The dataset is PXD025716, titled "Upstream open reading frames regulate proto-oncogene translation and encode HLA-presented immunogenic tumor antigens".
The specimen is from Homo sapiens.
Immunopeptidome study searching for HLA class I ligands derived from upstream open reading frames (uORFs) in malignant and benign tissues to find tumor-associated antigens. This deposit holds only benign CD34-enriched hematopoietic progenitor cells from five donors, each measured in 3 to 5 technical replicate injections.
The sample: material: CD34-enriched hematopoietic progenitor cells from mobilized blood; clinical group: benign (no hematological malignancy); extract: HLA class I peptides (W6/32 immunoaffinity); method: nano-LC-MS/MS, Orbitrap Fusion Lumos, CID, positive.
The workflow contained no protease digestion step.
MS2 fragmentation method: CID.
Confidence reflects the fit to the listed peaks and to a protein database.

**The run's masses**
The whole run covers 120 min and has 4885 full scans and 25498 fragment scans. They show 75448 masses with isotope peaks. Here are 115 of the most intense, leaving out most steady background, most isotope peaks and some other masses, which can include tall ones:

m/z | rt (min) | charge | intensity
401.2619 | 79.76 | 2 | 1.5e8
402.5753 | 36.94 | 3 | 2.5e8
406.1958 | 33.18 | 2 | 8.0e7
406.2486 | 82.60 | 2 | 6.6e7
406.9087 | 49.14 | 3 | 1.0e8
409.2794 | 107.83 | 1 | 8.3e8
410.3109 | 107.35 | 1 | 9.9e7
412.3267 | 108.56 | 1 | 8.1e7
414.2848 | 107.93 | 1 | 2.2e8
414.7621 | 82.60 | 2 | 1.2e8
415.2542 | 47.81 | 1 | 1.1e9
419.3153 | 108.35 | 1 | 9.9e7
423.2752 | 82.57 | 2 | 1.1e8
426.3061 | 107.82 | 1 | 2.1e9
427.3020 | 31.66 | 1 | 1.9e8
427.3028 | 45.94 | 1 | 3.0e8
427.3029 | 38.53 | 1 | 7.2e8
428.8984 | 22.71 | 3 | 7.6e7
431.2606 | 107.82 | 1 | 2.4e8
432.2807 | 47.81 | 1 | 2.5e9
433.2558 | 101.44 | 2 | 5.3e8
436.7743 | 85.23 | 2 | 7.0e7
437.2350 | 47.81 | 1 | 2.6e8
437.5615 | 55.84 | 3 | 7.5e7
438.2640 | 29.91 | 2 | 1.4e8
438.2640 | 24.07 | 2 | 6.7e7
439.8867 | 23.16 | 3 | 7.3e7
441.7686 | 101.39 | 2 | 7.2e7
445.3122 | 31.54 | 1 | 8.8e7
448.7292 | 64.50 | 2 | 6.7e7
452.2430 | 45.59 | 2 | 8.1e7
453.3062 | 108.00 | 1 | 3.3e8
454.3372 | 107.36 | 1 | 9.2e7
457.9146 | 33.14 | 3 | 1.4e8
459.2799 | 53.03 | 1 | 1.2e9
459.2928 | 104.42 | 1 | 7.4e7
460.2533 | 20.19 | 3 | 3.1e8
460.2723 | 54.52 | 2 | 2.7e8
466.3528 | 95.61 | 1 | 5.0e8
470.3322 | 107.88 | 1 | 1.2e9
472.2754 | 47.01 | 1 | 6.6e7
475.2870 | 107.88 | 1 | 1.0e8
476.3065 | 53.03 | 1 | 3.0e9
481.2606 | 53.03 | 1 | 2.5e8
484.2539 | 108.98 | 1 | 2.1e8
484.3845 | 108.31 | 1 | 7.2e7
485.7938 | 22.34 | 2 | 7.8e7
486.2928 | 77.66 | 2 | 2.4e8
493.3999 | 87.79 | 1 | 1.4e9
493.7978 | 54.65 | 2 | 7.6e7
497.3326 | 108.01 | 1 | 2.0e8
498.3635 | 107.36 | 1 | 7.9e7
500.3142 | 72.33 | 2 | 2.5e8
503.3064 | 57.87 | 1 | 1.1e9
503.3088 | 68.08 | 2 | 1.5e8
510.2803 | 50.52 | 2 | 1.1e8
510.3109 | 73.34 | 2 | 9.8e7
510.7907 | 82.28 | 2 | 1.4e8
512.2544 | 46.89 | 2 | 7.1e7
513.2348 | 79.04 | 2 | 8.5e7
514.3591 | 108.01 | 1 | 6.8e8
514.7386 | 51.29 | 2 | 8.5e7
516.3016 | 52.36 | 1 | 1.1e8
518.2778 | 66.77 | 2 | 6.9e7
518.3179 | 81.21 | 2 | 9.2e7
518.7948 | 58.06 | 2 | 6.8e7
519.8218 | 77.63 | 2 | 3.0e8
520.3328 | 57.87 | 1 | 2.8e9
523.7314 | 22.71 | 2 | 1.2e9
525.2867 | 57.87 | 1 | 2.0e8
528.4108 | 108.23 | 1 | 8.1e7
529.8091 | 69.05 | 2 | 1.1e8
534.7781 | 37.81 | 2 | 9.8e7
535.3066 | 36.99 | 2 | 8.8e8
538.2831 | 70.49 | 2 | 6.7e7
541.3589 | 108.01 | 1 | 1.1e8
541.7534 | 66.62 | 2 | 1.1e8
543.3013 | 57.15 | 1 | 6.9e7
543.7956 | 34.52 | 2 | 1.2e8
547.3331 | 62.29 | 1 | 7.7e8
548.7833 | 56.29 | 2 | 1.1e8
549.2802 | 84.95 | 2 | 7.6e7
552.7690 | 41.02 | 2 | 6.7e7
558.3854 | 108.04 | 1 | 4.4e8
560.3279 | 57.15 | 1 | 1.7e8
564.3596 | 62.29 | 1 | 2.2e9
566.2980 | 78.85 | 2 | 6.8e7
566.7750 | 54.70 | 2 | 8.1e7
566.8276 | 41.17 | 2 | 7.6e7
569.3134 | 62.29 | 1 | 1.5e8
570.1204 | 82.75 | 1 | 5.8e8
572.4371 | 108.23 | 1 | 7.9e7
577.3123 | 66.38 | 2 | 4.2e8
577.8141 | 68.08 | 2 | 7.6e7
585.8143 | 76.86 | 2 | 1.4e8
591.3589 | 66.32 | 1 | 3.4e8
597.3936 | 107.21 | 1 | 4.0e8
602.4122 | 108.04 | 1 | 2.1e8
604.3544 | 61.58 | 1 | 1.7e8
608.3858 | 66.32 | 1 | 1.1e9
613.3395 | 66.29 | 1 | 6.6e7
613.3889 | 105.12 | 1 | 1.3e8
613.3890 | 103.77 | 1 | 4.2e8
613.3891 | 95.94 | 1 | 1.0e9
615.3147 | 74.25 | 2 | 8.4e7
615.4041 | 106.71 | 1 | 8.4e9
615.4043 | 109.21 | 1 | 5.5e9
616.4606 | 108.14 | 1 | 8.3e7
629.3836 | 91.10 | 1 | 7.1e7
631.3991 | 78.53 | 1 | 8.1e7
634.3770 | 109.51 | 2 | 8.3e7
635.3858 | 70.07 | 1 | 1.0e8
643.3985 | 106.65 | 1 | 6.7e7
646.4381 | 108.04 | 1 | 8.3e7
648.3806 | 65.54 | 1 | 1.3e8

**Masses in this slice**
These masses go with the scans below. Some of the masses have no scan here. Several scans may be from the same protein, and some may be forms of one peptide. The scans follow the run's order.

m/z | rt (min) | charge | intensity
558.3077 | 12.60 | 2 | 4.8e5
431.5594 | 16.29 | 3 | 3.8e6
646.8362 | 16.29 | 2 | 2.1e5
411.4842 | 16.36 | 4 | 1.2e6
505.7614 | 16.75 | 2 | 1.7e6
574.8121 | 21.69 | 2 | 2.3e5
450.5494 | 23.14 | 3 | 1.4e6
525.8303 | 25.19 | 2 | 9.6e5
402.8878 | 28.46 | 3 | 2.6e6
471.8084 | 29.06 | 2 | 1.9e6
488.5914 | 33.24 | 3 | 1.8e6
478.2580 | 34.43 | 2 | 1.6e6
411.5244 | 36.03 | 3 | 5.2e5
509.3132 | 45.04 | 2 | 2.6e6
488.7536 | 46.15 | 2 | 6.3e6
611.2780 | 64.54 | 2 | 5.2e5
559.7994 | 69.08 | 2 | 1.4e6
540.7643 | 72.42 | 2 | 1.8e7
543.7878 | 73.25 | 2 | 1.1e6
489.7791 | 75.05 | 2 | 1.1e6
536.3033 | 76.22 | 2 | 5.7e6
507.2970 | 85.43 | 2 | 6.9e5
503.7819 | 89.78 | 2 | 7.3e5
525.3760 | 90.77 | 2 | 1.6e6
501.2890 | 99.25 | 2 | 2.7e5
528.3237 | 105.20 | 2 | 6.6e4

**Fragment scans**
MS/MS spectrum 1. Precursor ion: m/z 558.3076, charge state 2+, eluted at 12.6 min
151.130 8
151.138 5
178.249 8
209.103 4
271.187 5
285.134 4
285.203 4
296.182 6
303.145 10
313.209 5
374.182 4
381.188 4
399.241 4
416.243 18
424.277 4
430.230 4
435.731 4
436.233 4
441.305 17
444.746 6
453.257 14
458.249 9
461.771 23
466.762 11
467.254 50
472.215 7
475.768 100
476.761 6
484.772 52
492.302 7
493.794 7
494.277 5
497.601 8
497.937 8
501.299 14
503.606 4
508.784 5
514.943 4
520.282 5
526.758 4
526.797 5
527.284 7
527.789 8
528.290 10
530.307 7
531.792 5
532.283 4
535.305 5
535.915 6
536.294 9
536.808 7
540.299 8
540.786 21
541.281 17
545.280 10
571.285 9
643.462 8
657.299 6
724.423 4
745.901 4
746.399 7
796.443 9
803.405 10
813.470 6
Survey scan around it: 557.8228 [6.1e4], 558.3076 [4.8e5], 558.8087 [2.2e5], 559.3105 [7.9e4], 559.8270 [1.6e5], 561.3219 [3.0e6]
Match: RRKEATAHF
Probability: 99%
From: Gamma-taxilin (TXLNG, Q9NUQ3)
Assignments: y2-18 (285.134), b2-17 (296.182), y2 (303.145), b2 (313.209), y3 (374.182), ATAH internal (381.188), b3-17 (424.277), KEAT internal (430.230), b3 (441.305), b8-18(2+) (466.762), b8-17(2+) (467.254), b8(2+) (475.768), y6-18 (657.299), b6-18 (724.423), b7-17 (796.443), y7 (803.405), b7 (813.470)

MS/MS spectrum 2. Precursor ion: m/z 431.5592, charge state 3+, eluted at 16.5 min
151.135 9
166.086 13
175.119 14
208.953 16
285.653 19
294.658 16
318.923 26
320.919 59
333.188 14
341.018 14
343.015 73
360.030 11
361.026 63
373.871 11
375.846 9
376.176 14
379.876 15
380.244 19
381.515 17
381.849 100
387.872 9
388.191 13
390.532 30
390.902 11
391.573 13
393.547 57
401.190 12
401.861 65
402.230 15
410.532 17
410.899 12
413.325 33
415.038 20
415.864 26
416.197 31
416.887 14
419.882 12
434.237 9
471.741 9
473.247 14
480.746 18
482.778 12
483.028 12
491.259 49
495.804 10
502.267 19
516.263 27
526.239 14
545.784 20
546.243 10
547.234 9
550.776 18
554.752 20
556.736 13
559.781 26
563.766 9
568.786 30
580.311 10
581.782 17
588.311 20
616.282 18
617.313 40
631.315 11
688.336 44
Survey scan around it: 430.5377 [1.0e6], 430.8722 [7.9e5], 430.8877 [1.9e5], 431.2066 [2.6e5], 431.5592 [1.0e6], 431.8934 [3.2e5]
Match: RRMFGGPGTASR
Probability: 99%
From: Vimentin (VIM, P08670)
Assignments: y1 (175.119), y6-18(2+) (285.653), y6(2+) (294.658), y3 (333.188), y4 (434.237), b9-18(2+) (471.741), y5-18 (473.247), b9(2+) (480.746), y5 (491.259), b10(2+) (516.263), b11-18(2+) (550.776), b11(2+) (559.781), y11(2+) (568.786), y6 (588.311), b5-17 (631.315), b6-17 (688.336)

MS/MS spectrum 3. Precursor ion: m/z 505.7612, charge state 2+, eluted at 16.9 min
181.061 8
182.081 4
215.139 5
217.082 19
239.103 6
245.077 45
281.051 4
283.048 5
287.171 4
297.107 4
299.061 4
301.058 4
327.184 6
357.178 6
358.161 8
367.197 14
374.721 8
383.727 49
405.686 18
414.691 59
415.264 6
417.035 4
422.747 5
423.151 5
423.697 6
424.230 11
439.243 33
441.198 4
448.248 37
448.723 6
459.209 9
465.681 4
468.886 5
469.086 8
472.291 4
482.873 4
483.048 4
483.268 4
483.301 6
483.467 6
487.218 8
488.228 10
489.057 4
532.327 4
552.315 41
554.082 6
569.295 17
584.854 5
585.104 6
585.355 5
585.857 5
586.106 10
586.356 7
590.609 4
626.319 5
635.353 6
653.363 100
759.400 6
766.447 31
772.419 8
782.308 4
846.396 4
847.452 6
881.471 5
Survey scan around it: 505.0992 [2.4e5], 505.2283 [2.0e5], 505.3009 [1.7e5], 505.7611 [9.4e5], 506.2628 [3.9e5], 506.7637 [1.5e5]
Match: DEITGKKGY
Probability: 99%
From: MORC family CW-type zinc finger protein 3 (MORC3, Q14149)
Assignments: y1 (182.081), IT internal (215.139), a2 (217.082), y2 (239.103), b2 (245.077), TGK internal (287.171), y6(2+) (327.184), b3 (358.161), y3 (367.197), y7-18(2+) (374.721), y7(2+) (383.727), TGKK internal (415.264), y8-18(2+) (439.243), b4-18 (441.198), y8(2+) (448.248), b4 (459.209), y5 (552.315), b6-18 (626.319), y6-18 (635.353), y6 (653.363), y7 (766.447), b7 (772.419)

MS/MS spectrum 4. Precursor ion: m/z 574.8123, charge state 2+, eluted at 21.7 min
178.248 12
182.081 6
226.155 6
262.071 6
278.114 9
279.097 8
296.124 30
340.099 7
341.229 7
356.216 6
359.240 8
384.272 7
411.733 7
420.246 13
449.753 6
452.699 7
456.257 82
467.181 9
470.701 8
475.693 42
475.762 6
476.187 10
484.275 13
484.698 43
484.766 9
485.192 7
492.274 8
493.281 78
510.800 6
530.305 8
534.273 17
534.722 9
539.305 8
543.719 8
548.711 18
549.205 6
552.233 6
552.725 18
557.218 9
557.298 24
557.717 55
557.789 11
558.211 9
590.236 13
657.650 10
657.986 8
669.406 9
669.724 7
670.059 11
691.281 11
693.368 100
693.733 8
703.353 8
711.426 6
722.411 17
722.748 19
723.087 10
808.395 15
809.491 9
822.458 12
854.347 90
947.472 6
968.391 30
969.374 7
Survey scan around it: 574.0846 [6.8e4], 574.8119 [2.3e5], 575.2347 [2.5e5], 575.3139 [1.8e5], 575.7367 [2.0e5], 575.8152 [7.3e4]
Match: ALRDVRQQY
Probability: 99%
From: Vimentin (VIM, P08670)
Assignments: y1 (182.081), b3 (341.229), b6(2+) (356.216), b7-17(2+) (411.733), b7(2+) (420.246), b4 (456.257), b8-17(2+) (475.762), b8(2+) (484.275), y5 (693.368), b6 (711.426), y6 (808.395), b7-17 (822.458), y7-17 (947.472)
Likely also present: GRNDM(ox)TYNY (2+, m/z 575.24): y2 (296.124), b5 (590.236), b6 (691.281), b7 (854.347), b8 (968.391)

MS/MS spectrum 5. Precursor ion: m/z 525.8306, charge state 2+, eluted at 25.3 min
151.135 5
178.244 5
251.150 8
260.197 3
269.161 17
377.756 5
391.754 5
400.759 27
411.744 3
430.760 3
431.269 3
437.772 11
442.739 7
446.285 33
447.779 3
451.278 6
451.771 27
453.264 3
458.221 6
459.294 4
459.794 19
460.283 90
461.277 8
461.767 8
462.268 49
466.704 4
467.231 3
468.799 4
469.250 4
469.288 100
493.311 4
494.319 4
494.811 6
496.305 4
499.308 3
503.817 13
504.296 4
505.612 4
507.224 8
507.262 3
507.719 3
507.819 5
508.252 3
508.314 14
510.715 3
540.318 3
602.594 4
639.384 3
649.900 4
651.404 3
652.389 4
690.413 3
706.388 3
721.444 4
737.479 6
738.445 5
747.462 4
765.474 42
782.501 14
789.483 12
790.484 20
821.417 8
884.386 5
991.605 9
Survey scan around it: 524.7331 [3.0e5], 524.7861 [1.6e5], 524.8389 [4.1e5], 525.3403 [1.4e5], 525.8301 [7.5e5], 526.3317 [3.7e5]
Match: RRVVGTLHL
Probability: 95%
From: Glutaminyl-peptide cyclotransferase (QPCT, Q16769)
Assignments: y2-18 (251.150), y2 (269.161), b7(2+) (391.754), y8(2+) (447.779), b8-18(2+) (451.278), b8-17(2+) (451.771), b8(2+) (460.283), b4-17 (494.319), y5 (540.318), y6 (639.384), b6-18 (651.404), b6-17 (652.389), y7 (738.445), b7-17 (765.474), b7 (782.501)

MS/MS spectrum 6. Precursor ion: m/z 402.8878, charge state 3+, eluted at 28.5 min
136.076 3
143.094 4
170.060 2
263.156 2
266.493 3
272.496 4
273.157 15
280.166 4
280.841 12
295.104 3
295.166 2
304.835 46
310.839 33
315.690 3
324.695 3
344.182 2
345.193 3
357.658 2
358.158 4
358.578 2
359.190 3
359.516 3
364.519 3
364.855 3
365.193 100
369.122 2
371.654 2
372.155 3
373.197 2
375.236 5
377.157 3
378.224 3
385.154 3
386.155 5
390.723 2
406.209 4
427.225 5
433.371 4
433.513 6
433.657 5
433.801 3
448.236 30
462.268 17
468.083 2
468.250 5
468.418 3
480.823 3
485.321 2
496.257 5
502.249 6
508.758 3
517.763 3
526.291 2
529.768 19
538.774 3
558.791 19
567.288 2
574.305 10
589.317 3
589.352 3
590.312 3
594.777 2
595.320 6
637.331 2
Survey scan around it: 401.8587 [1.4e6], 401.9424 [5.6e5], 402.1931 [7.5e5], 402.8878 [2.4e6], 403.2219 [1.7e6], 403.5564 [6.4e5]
Match: RRAWARDYL
Probability: 85%
From: Unconventional myosin-Ig (MYO1G, B0I1T2)
Assignments: immonium Y (136.076), y2 (295.166), b6-17(2+) (390.723), b7-17(2+) (448.236), b8-17(2+) (529.768), y5 (637.331)

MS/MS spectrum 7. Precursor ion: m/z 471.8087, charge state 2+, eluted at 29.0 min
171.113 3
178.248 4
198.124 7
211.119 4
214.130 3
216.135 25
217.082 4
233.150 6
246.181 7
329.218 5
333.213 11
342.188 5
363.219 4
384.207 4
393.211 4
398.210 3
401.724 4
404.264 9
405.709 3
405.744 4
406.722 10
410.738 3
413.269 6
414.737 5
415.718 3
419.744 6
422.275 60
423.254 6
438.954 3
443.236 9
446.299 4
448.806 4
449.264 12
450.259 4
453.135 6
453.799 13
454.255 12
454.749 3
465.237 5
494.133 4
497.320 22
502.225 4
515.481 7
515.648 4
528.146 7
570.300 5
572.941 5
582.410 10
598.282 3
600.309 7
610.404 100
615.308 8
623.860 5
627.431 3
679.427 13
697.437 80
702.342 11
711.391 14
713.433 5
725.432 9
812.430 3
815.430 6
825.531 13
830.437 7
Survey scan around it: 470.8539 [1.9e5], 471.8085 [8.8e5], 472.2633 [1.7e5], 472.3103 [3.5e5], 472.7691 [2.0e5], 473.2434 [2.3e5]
Match: ARLGVISKV
Probability: 50%
Other candidates: RLLNLSKV (confidence 35%); LRNLLSKV (confidence 10%)
Different peptides fit this precursor.
From: E3 ubiquitin-protein ligase HECTD1 (HECTD1, Q9ULT8), if the peptide is right
Assignments, taking the likeliest candidate: LG internal (171.113), SK-18 internal (198.124), b2-17 (211.119), SK internal (216.135), y2 (246.181), ISK internal (329.218), y3 (333.213), b8-18(2+) (404.264), b8(2+) (413.269), y4 (446.299), b5 (497.320), a6 (582.410), b6 (610.404), b7-18 (679.427), b7 (697.437), b8 (825.531)

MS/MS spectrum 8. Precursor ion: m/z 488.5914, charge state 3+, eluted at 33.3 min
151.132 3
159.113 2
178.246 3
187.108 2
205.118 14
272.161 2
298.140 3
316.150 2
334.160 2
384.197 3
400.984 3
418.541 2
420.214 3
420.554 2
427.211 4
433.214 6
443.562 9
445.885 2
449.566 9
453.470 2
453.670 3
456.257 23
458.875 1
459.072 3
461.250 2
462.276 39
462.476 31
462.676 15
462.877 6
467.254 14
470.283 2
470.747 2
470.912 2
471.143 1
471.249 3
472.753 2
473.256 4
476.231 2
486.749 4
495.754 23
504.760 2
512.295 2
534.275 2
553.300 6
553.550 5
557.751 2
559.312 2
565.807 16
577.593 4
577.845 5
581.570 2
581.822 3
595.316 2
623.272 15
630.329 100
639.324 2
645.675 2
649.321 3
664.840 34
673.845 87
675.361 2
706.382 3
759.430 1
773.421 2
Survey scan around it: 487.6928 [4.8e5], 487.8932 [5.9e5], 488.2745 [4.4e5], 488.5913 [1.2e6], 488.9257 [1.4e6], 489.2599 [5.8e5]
Match: ALRDVRQQYESV
Probability: 90%
From: Vimentin (VIM, P08670)
Assignments: y2-18 (187.108), y2 (205.118), y3-18 (316.150), y3 (334.160), b4 (456.257), y8-18(2+) (495.754), y8(2+) (504.760), VRQQ internal (512.295), b9(2+) (565.807), b10(2+) (630.329), b11-18(2+) (664.840), b11(2+) (673.845)

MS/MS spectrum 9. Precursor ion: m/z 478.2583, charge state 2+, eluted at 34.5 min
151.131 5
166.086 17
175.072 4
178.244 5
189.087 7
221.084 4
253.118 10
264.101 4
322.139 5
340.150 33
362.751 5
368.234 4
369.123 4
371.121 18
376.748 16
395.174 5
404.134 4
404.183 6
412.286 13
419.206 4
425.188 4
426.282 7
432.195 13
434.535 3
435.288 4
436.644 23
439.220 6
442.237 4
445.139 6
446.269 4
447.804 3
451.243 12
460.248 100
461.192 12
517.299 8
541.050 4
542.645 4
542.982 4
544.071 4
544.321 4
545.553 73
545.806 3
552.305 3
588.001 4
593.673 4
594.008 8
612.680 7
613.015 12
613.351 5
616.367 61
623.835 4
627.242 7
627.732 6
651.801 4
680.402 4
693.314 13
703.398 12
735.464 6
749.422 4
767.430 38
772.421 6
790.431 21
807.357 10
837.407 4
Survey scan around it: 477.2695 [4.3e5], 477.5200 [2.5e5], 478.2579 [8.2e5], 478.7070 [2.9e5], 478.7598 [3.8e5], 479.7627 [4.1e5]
Match: STSKIVSSF
Probability: 99%
From: WD repeat-containing protein 37 (WDR37, Q9Y2I8)
Assignments: y1 (166.086), b2 (189.087), y2 (253.118), y3-18 (322.139), y3 (340.150), y4 (439.220), b5 (517.299), y5 (552.305), b6 (616.367), y6 (680.402), b7 (703.398), y7-18 (749.422), y7 (767.430), b8-18 (772.421), b8 (790.431)

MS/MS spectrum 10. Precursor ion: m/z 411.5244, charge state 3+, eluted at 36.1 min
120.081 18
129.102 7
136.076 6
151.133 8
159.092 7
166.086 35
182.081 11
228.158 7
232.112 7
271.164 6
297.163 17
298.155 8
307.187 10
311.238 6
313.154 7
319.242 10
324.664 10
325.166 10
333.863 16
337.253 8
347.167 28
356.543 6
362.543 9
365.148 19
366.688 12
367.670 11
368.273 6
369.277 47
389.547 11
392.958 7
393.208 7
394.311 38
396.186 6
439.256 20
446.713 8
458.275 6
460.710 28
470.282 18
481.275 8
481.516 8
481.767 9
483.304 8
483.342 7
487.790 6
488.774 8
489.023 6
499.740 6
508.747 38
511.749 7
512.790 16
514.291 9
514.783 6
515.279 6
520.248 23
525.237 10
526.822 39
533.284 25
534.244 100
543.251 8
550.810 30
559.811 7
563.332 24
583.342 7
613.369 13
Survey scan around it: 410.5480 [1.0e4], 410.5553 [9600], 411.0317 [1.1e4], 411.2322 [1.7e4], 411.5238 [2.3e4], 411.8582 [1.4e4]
Match: SEHSRHWFF
Probability: 99%
From: Phosphoribosylformylglycinamidine synthase (PFAS, O15067)
Assignments: immonium F (120.081), immonium W (159.092), y1 (166.086), y2 (313.154), b6(2+) (367.670), b7(2+) (460.710), y7-18(2+) (499.740), y7(2+) (508.747), b8-18(2+) (525.237), b8(2+) (534.244)

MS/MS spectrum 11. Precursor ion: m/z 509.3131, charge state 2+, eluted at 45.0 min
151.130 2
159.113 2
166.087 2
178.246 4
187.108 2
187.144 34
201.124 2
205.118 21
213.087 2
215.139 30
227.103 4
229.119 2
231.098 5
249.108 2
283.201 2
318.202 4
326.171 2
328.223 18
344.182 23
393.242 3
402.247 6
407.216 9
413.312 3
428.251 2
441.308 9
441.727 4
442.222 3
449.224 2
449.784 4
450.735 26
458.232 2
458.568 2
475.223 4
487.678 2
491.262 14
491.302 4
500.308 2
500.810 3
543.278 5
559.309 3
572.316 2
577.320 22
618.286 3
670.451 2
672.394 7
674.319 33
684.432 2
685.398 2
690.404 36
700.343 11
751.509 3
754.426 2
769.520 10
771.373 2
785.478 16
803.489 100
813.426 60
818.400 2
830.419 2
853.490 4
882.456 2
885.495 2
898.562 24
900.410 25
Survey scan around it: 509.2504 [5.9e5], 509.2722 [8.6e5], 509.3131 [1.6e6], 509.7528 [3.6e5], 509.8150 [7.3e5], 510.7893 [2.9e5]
Match: TLLIKTVET
Probability: 99%
From: Vimentin (VIM, P08670)
Assignments: a2 (187.144), TV internal (201.124), b2 (215.139), VE internal (229.119), y2-18 (231.098), y2 (249.108), b3 (328.223), y7-18(2+) (393.242), y7(2+) (402.247), a4 (413.312), b4 (441.308), y4 (449.224), b8(2+) (449.784), parent-18(2+) (500.308), y5-18 (559.309), y5 (577.320), b6 (670.451), y6-18 (672.394), y6 (690.404), b7-18 (751.509), b7 (769.520), y7-18 (785.478), y7 (803.489), b8 (898.562)
Likely also present: KLDADMPEV (2+, m/z 509.25): y3 (344.182), b4 (428.251), y4 (475.223), b5 (543.278), b6 (674.319), b7 (771.373), b8 (900.410)

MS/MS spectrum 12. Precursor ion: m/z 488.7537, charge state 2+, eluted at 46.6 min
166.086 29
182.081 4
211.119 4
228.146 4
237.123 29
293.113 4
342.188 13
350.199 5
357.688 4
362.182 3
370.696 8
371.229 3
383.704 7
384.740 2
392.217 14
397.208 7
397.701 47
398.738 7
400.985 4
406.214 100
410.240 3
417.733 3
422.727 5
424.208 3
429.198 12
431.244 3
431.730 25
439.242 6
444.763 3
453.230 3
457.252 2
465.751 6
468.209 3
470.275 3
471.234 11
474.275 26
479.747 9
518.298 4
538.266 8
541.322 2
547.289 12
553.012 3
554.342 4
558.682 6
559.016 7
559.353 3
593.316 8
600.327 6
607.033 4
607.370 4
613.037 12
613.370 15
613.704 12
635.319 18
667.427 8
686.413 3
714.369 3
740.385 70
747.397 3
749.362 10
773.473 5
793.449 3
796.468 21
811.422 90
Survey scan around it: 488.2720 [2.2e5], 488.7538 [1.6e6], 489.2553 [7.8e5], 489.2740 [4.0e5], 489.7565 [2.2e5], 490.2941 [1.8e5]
Match: ARNPPGFAF
Probability: 99%
From: Serine/arginine-rich splicing factor 3 (SRSF3, P84103) (or a close relative)
Assignments: y1 (166.086), b2-17 (211.119), b2 (228.146), y2 (237.123), b3 (342.188), b7-17(2+) (362.182), b7(2+) (370.696), b8-18(2+) (397.208), b8-17(2+) (397.701), b8(2+) (406.214), b4 (439.242), y8(2+) (453.230), parent-18(2+) (479.747), y5 (538.266), b6 (593.316), y6 (635.319), b7 (740.385), y7 (749.362), b8 (811.422)

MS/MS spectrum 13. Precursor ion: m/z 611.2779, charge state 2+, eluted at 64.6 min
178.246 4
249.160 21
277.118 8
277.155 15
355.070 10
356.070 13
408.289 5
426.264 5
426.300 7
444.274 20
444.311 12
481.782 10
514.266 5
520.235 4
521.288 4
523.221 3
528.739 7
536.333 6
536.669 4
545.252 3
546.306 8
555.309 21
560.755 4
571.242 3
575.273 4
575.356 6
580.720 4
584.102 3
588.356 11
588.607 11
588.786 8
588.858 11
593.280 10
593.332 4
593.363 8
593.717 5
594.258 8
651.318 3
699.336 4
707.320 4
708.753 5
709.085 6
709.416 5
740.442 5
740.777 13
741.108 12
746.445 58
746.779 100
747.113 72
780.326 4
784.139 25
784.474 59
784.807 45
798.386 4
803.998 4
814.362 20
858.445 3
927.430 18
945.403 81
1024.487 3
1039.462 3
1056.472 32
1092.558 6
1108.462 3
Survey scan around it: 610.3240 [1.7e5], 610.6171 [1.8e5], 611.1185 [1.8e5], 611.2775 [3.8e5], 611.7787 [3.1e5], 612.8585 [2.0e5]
Match: LYMDKFEEF
Probability: 99%
From: Gamma-taxilin (TXLNG, Q9NUQ3)
Assignments: a2 (249.160), y2-18 (277.118), b2 (277.155), b4 (523.221), b8(2+) (528.739), y4 (571.242), b5 (651.318), y5 (699.336), b6 (798.386), y6 (814.362), b7 (927.430), y7 (945.403), b8 (1056.472), y8 (1108.462)

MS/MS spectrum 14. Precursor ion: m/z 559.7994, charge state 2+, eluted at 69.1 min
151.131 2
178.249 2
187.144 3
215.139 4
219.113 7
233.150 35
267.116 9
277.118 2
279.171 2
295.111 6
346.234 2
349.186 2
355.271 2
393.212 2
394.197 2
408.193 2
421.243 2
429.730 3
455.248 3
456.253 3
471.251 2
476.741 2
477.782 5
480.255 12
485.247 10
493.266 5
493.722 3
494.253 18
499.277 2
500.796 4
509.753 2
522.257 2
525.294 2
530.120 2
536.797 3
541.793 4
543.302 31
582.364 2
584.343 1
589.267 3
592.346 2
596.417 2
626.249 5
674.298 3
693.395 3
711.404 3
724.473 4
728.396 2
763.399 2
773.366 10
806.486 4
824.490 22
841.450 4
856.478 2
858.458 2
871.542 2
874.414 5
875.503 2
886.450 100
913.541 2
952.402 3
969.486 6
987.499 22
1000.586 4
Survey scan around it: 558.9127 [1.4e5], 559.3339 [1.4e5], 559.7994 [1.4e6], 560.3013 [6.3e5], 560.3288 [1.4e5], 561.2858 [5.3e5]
Match: YMLEHVITL
Probability: 99%
From: Kinetochore-associated protein 1 (KNTC1, P50748)
Assignments: y2-18 (215.139), y2 (233.150), a2 (267.116), b2 (295.111), y3 (346.234), b3 (408.193), b8-18(2+) (485.247), b8(2+) (494.253), y5 (582.364), b5 (674.298), y6-18 (693.395), y6 (711.404), b6 (773.366), y7-18 (806.486), y7 (824.490), a7 (858.458), b7 (886.450), b8-18 (969.486), b8 (987.499)
Likely also present: KLLQLQEVF (2+, m/z 559.33): b3 (355.271), y3 (394.197), y4 (522.257), b5 (596.417), b6 (724.473), y6 (763.399)

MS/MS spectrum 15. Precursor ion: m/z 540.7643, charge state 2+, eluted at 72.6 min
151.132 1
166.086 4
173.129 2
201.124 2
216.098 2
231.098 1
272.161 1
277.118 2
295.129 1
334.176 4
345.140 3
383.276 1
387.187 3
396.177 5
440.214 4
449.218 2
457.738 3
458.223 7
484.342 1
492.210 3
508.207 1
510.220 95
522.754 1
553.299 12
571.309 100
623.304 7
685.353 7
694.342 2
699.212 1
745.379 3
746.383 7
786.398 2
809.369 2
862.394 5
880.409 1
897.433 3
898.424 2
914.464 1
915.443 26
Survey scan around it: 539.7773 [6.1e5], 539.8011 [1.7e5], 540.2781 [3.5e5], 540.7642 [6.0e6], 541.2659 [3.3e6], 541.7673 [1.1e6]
Match: SLADAINTEF
Probability: 99%
From: Vimentin (VIM, P08670)
Assignments: y1 (166.086), a2 (173.129), b2 (201.124), NT internal (216.098), TE internal (231.098), b3 (272.161), y2-18 (277.118), y2 (295.129), NTE internal (345.140), b4 (387.187), y3 (396.177), b5-18 (440.214), b5 (458.223), y4-18 (492.210), y4 (510.220), b6-18 (553.299), b6 (571.309), y5 (623.304), b7 (685.353), y6 (694.342), b8 (786.398), y7 (809.369), y8-18 (862.394), y8 (880.409), b9-18 (897.433), b9-17 (898.424), b9 (915.443)

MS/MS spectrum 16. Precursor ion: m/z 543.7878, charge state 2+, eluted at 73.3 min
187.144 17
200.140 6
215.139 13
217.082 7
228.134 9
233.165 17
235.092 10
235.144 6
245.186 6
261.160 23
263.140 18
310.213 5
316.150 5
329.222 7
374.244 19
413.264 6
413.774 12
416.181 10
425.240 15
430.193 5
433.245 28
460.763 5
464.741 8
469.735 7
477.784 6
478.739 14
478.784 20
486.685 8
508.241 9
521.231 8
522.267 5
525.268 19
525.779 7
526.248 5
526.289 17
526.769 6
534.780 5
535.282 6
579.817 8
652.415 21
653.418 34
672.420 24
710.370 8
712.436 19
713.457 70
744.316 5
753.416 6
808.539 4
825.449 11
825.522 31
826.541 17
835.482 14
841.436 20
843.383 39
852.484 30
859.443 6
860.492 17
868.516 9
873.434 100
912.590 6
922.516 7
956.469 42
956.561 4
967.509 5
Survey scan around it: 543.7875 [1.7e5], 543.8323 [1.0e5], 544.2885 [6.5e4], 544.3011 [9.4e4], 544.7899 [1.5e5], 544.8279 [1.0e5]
Match: NLDSLPLVDT
Probability: 99%
From: Vimentin (VIM, P08670)
Assignments: a2 (200.140), y2-18 (217.082), b2 (228.134), y2 (235.092), y3-18 (316.150), b4 (430.193), b5-18 (525.268), b5-17 (526.248), y5-18 (526.289), parent-18(2+) (534.780), parent-18(2+) isotope (535.282), b7 (753.416), y8-18 (841.436), b8 (852.484), y8 (859.443), b9 (967.509)
Likely also present: VRFLGVYSF (2+, m/z 544.30): y3 (416.181), b6 (672.420), b7 (835.482), b8 (922.516)

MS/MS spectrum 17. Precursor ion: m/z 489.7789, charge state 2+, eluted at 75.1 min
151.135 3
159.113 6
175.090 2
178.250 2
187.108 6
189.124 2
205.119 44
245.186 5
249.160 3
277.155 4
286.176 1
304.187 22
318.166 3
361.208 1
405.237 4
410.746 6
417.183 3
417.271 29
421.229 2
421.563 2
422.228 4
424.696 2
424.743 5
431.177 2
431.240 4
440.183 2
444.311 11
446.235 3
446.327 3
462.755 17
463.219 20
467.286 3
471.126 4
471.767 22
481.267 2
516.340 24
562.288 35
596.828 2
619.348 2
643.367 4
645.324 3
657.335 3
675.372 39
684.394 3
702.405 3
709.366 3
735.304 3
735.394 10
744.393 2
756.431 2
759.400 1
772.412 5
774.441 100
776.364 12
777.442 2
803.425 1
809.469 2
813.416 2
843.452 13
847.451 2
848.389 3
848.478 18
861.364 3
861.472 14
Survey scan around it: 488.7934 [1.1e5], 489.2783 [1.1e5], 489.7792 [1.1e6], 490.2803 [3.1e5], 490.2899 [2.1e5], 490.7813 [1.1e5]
Match: YIGEVLVSV
Probability: 99%
From: Unconventional myosin-Ig (MYO1G, B0I1T2)
Assignments: y2-18 (187.108), y2 (205.119), a2 (249.160), b2 (277.155), y3-18 (286.176), y3 (304.187), y4 (417.271), b4 (463.219), parent-17(2+) (481.267), y5 (516.340), b5 (562.288), b6 (675.372), y7-18 (684.394), y7 (702.405), b7-18 (756.431), b7 (774.441), b8 (861.472)

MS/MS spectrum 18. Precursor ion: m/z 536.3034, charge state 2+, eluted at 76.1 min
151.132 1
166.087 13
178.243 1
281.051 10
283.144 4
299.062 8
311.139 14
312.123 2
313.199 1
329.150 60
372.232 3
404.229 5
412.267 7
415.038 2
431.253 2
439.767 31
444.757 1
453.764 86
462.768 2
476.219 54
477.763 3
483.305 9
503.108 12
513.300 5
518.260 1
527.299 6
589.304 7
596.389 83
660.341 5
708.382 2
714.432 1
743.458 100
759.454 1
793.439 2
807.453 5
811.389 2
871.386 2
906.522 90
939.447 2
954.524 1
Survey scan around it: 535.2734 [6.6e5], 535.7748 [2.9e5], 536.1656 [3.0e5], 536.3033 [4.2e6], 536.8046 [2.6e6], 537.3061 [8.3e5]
Match: GRVVALFYF
Probability: 99%
From: Apoptosis regulator BAX (BAX, Q07812)
Assignments: y1 (166.087), y2-18 (311.139), b3 (313.199), y2 (329.150), b7(2+) (372.232), b4 (412.267), b8-18(2+) (444.757), b8(2+) (453.764), y3 (476.219), b5 (483.305), parent-18(2+) (527.299), y4 (589.304), b6 (596.389), y5 (660.341), b7 (743.458), b8 (906.522)

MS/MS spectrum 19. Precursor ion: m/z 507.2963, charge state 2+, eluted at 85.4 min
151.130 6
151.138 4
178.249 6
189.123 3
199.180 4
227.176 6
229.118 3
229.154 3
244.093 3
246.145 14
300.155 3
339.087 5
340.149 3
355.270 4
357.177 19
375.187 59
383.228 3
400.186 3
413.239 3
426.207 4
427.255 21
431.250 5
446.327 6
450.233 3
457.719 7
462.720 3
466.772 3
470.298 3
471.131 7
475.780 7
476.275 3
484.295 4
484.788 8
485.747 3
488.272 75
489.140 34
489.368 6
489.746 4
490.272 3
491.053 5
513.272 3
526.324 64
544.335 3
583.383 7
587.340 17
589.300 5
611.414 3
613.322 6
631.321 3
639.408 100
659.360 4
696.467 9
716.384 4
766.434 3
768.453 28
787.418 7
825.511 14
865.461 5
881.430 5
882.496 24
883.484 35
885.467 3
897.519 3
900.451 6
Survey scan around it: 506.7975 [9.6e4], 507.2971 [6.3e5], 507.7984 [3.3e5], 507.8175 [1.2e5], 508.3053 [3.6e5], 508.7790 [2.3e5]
Match: LLAEVIENL
Probability: 99%
From: m7GpppX diphosphatase (DCPS, Q96C86)
Assignments: a2 (199.180), b2 (227.176), y2-17 (229.118), EN internal (244.093), y2 (246.145), AEV internal (300.155), y3-18 (357.177), y3 (375.187), LAEV internal (413.239), b4 (427.255), y4 (488.272), b5 (526.324), y5 (587.340), a6 (611.414), b6 (639.408), y6 (716.384), b7 (768.453), y7 (787.418), b8-17 (865.461), b8 (882.496), y8-17 (883.484)

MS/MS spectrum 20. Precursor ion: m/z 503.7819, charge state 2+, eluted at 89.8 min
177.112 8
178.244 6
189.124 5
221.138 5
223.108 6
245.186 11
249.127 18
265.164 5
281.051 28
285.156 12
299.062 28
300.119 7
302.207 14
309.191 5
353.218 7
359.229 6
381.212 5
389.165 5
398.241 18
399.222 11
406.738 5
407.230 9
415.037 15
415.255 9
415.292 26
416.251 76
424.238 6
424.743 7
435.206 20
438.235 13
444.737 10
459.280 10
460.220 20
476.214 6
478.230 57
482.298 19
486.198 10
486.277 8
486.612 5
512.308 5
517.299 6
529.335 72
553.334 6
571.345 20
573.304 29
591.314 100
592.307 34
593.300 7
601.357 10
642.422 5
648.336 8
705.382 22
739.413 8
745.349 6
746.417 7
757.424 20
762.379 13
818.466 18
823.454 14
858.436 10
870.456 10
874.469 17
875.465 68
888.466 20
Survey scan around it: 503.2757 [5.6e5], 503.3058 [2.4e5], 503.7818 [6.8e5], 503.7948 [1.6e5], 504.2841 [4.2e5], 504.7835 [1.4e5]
Match: SYGGLLGNLL
Probability: 98%
From: Golgi to ER traffic protein 4 homolog (GET4, Q7L5D6)
Assignments: a2 (223.108), y2 (245.186), LGN internal (285.156), y3 (359.229), y4-18 (398.241), y4-17 (399.222), y4 (416.251), b5-18 (460.220), b5 (478.230), y5-17 (512.308), y5 (529.335), b6-18 (573.304), b6 (591.314), y6 (642.422), b7 (648.336), b8-17 (745.349), b8 (762.379), b9-17 (858.436), b9 (875.465)
Likely also present: TLATIAWMV (2+, m/z 503.28): y2 (249.127), y3 (435.206), b6 (571.345), b7 (757.424), b8 (888.466)

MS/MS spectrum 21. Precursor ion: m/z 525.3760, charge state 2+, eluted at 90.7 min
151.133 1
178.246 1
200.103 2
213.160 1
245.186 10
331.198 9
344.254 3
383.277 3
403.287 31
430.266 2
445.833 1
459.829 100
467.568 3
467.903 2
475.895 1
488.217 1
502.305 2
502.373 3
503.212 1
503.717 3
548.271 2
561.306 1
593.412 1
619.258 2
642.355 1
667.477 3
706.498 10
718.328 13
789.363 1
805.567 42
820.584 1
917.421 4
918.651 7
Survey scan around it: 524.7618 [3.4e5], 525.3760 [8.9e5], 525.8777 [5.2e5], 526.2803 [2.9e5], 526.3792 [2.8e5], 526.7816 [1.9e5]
Match: RLIPIIVLL
Probability: 99%
From: Unconventional myosin-Ig (MYO1G, B0I1T2)
Assignments: IV internal (213.160), y2 (245.186), y3 (344.254), b3 (383.277), b7(2+) (403.287), b8(2+) (459.829), b5 (593.412), y6 (667.477), b6 (706.498), b7 (805.567), b8 (918.651)
Likely also present: NLMEMVAQL (2+, m/z 524.76): y3 (331.198), y4 (430.266), b4 (488.217), y5 (561.306), b5 (619.258), b6 (718.328), b7 (789.363), b8 (917.421)

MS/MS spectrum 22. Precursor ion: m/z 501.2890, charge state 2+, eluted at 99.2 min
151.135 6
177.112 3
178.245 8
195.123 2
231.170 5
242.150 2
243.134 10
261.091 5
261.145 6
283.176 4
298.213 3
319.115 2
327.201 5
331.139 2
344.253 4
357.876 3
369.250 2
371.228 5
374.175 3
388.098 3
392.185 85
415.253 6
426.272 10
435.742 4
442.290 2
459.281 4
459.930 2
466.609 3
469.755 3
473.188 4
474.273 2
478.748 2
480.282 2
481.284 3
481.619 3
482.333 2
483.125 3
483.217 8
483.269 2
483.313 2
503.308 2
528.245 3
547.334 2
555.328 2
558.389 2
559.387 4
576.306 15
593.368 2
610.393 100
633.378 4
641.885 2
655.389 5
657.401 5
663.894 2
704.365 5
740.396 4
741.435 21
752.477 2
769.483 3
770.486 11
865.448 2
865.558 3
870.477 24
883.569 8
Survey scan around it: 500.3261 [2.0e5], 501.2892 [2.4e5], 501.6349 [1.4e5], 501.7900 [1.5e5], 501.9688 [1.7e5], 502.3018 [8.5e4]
Match: ALLQALMEL
Probability: 99%
From: Protein HGH1 homolog (HGH1, Q9BTY7)
Assignments: LQ internal (242.150), y2-18 (243.134), ME internal (261.091), y2 (261.145), b3 (298.213), y3-18 (374.175), y3 (392.185), b4 (426.272), b5-17 (480.282), y5 (576.306), b6-17 (593.368), b6 (610.393), y6 (704.365), b7 (741.435), b8 (870.477)

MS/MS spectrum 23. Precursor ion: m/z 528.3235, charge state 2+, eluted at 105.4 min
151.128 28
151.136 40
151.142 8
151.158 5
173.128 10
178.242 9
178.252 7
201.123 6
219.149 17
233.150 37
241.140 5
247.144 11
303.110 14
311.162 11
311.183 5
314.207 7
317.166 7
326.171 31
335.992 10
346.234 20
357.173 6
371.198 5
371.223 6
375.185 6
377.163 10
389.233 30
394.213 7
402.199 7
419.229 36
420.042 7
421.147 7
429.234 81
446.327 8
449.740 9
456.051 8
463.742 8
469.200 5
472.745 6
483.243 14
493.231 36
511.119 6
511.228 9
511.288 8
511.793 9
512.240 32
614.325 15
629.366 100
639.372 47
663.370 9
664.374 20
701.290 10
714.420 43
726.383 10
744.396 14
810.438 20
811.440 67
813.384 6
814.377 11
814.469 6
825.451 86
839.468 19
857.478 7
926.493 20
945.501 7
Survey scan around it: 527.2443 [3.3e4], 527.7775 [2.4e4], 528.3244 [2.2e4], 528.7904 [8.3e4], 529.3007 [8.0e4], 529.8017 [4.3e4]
Match: no peptide assigned
A peptide near this m/z would explain some peaks: SLLDPLWTL (2+, m/z 529.30): b2 (201.123), y2 (233.150), b3 (314.207), y3 (419.229), b4 (429.234), y5 (629.366), b6 (639.372), y6 (744.396), b7 (825.451), y7 (857.478), b8 (926.493)

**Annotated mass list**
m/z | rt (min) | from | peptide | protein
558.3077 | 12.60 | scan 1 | RRKEATAHF | TXLNG
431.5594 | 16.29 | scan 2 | RRMFGGPGTASR | VIM
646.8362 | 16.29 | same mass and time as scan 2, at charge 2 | RRMFGGPGTASR | VIM
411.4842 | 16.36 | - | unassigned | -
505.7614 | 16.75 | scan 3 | DEITGKKGY | MORC3
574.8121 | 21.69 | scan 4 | ALRDVRQQY | VIM
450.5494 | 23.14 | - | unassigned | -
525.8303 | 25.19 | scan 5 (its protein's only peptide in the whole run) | RRVVGTLHL | QPCT (rests on one peptide)
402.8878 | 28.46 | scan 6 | RRAWARDYL | MYO1G
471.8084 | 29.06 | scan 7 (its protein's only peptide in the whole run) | ARLGVISKV (only a guess) | HECTD1, if the peptide is right (rests on one peptide)
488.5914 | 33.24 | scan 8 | ALRDVRQQYESV | VIM
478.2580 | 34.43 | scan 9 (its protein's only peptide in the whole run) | STSKIVSSF | WDR37 (rests on one peptide)
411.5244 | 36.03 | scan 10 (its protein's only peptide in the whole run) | SEHSRHWFF | PFAS (rests on one peptide)
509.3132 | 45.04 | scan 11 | TLLIKTVET | VIM
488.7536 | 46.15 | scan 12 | ARNPPGFAF | SRSF3 (or a close relative)
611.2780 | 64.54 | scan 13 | LYMDKFEEF | TXLNG
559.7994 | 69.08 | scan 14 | YMLEHVITL | KNTC1
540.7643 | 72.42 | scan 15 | SLADAINTEF | VIM
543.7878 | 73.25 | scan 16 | NLDSLPLVDT | VIM
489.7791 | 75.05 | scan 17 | YIGEVLVSV | MYO1G
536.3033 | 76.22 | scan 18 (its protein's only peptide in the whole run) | GRVVALFYF | BAX (rests on one peptide)
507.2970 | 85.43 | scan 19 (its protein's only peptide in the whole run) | LLAEVIENL | DCPS (rests on one peptide)
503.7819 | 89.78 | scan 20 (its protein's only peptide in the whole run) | SYGGLLGNLL | GET4 (rests on one peptide)
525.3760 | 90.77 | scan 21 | RLIPIIVLL | MYO1G
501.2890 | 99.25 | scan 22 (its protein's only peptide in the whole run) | ALLQALMEL | HGH1 (rests on one peptide)
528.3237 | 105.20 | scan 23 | unassigned | -

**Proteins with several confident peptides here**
- Scans 1 and 13: 2 peptides of Gamma-taxilin (TXLNG, Q9NUQ3). These scans cover residues 236-244 and 356-364 of its 528 residues.
- Scans 2, 4, 8, 11, 15 and 16: 6 peptides of Vimentin (VIM, P08670). These scans cover residues 12-23, 87-96, 268-279, 427-436 and 441-449 of its 466 residues.
- Scans 6, 17 and 21: 3 peptides of Unconventional myosin-Ig (MYO1G, B0I1T2). These scans cover residues 41-49, 708-716 and 832-840 of its 1018 residues.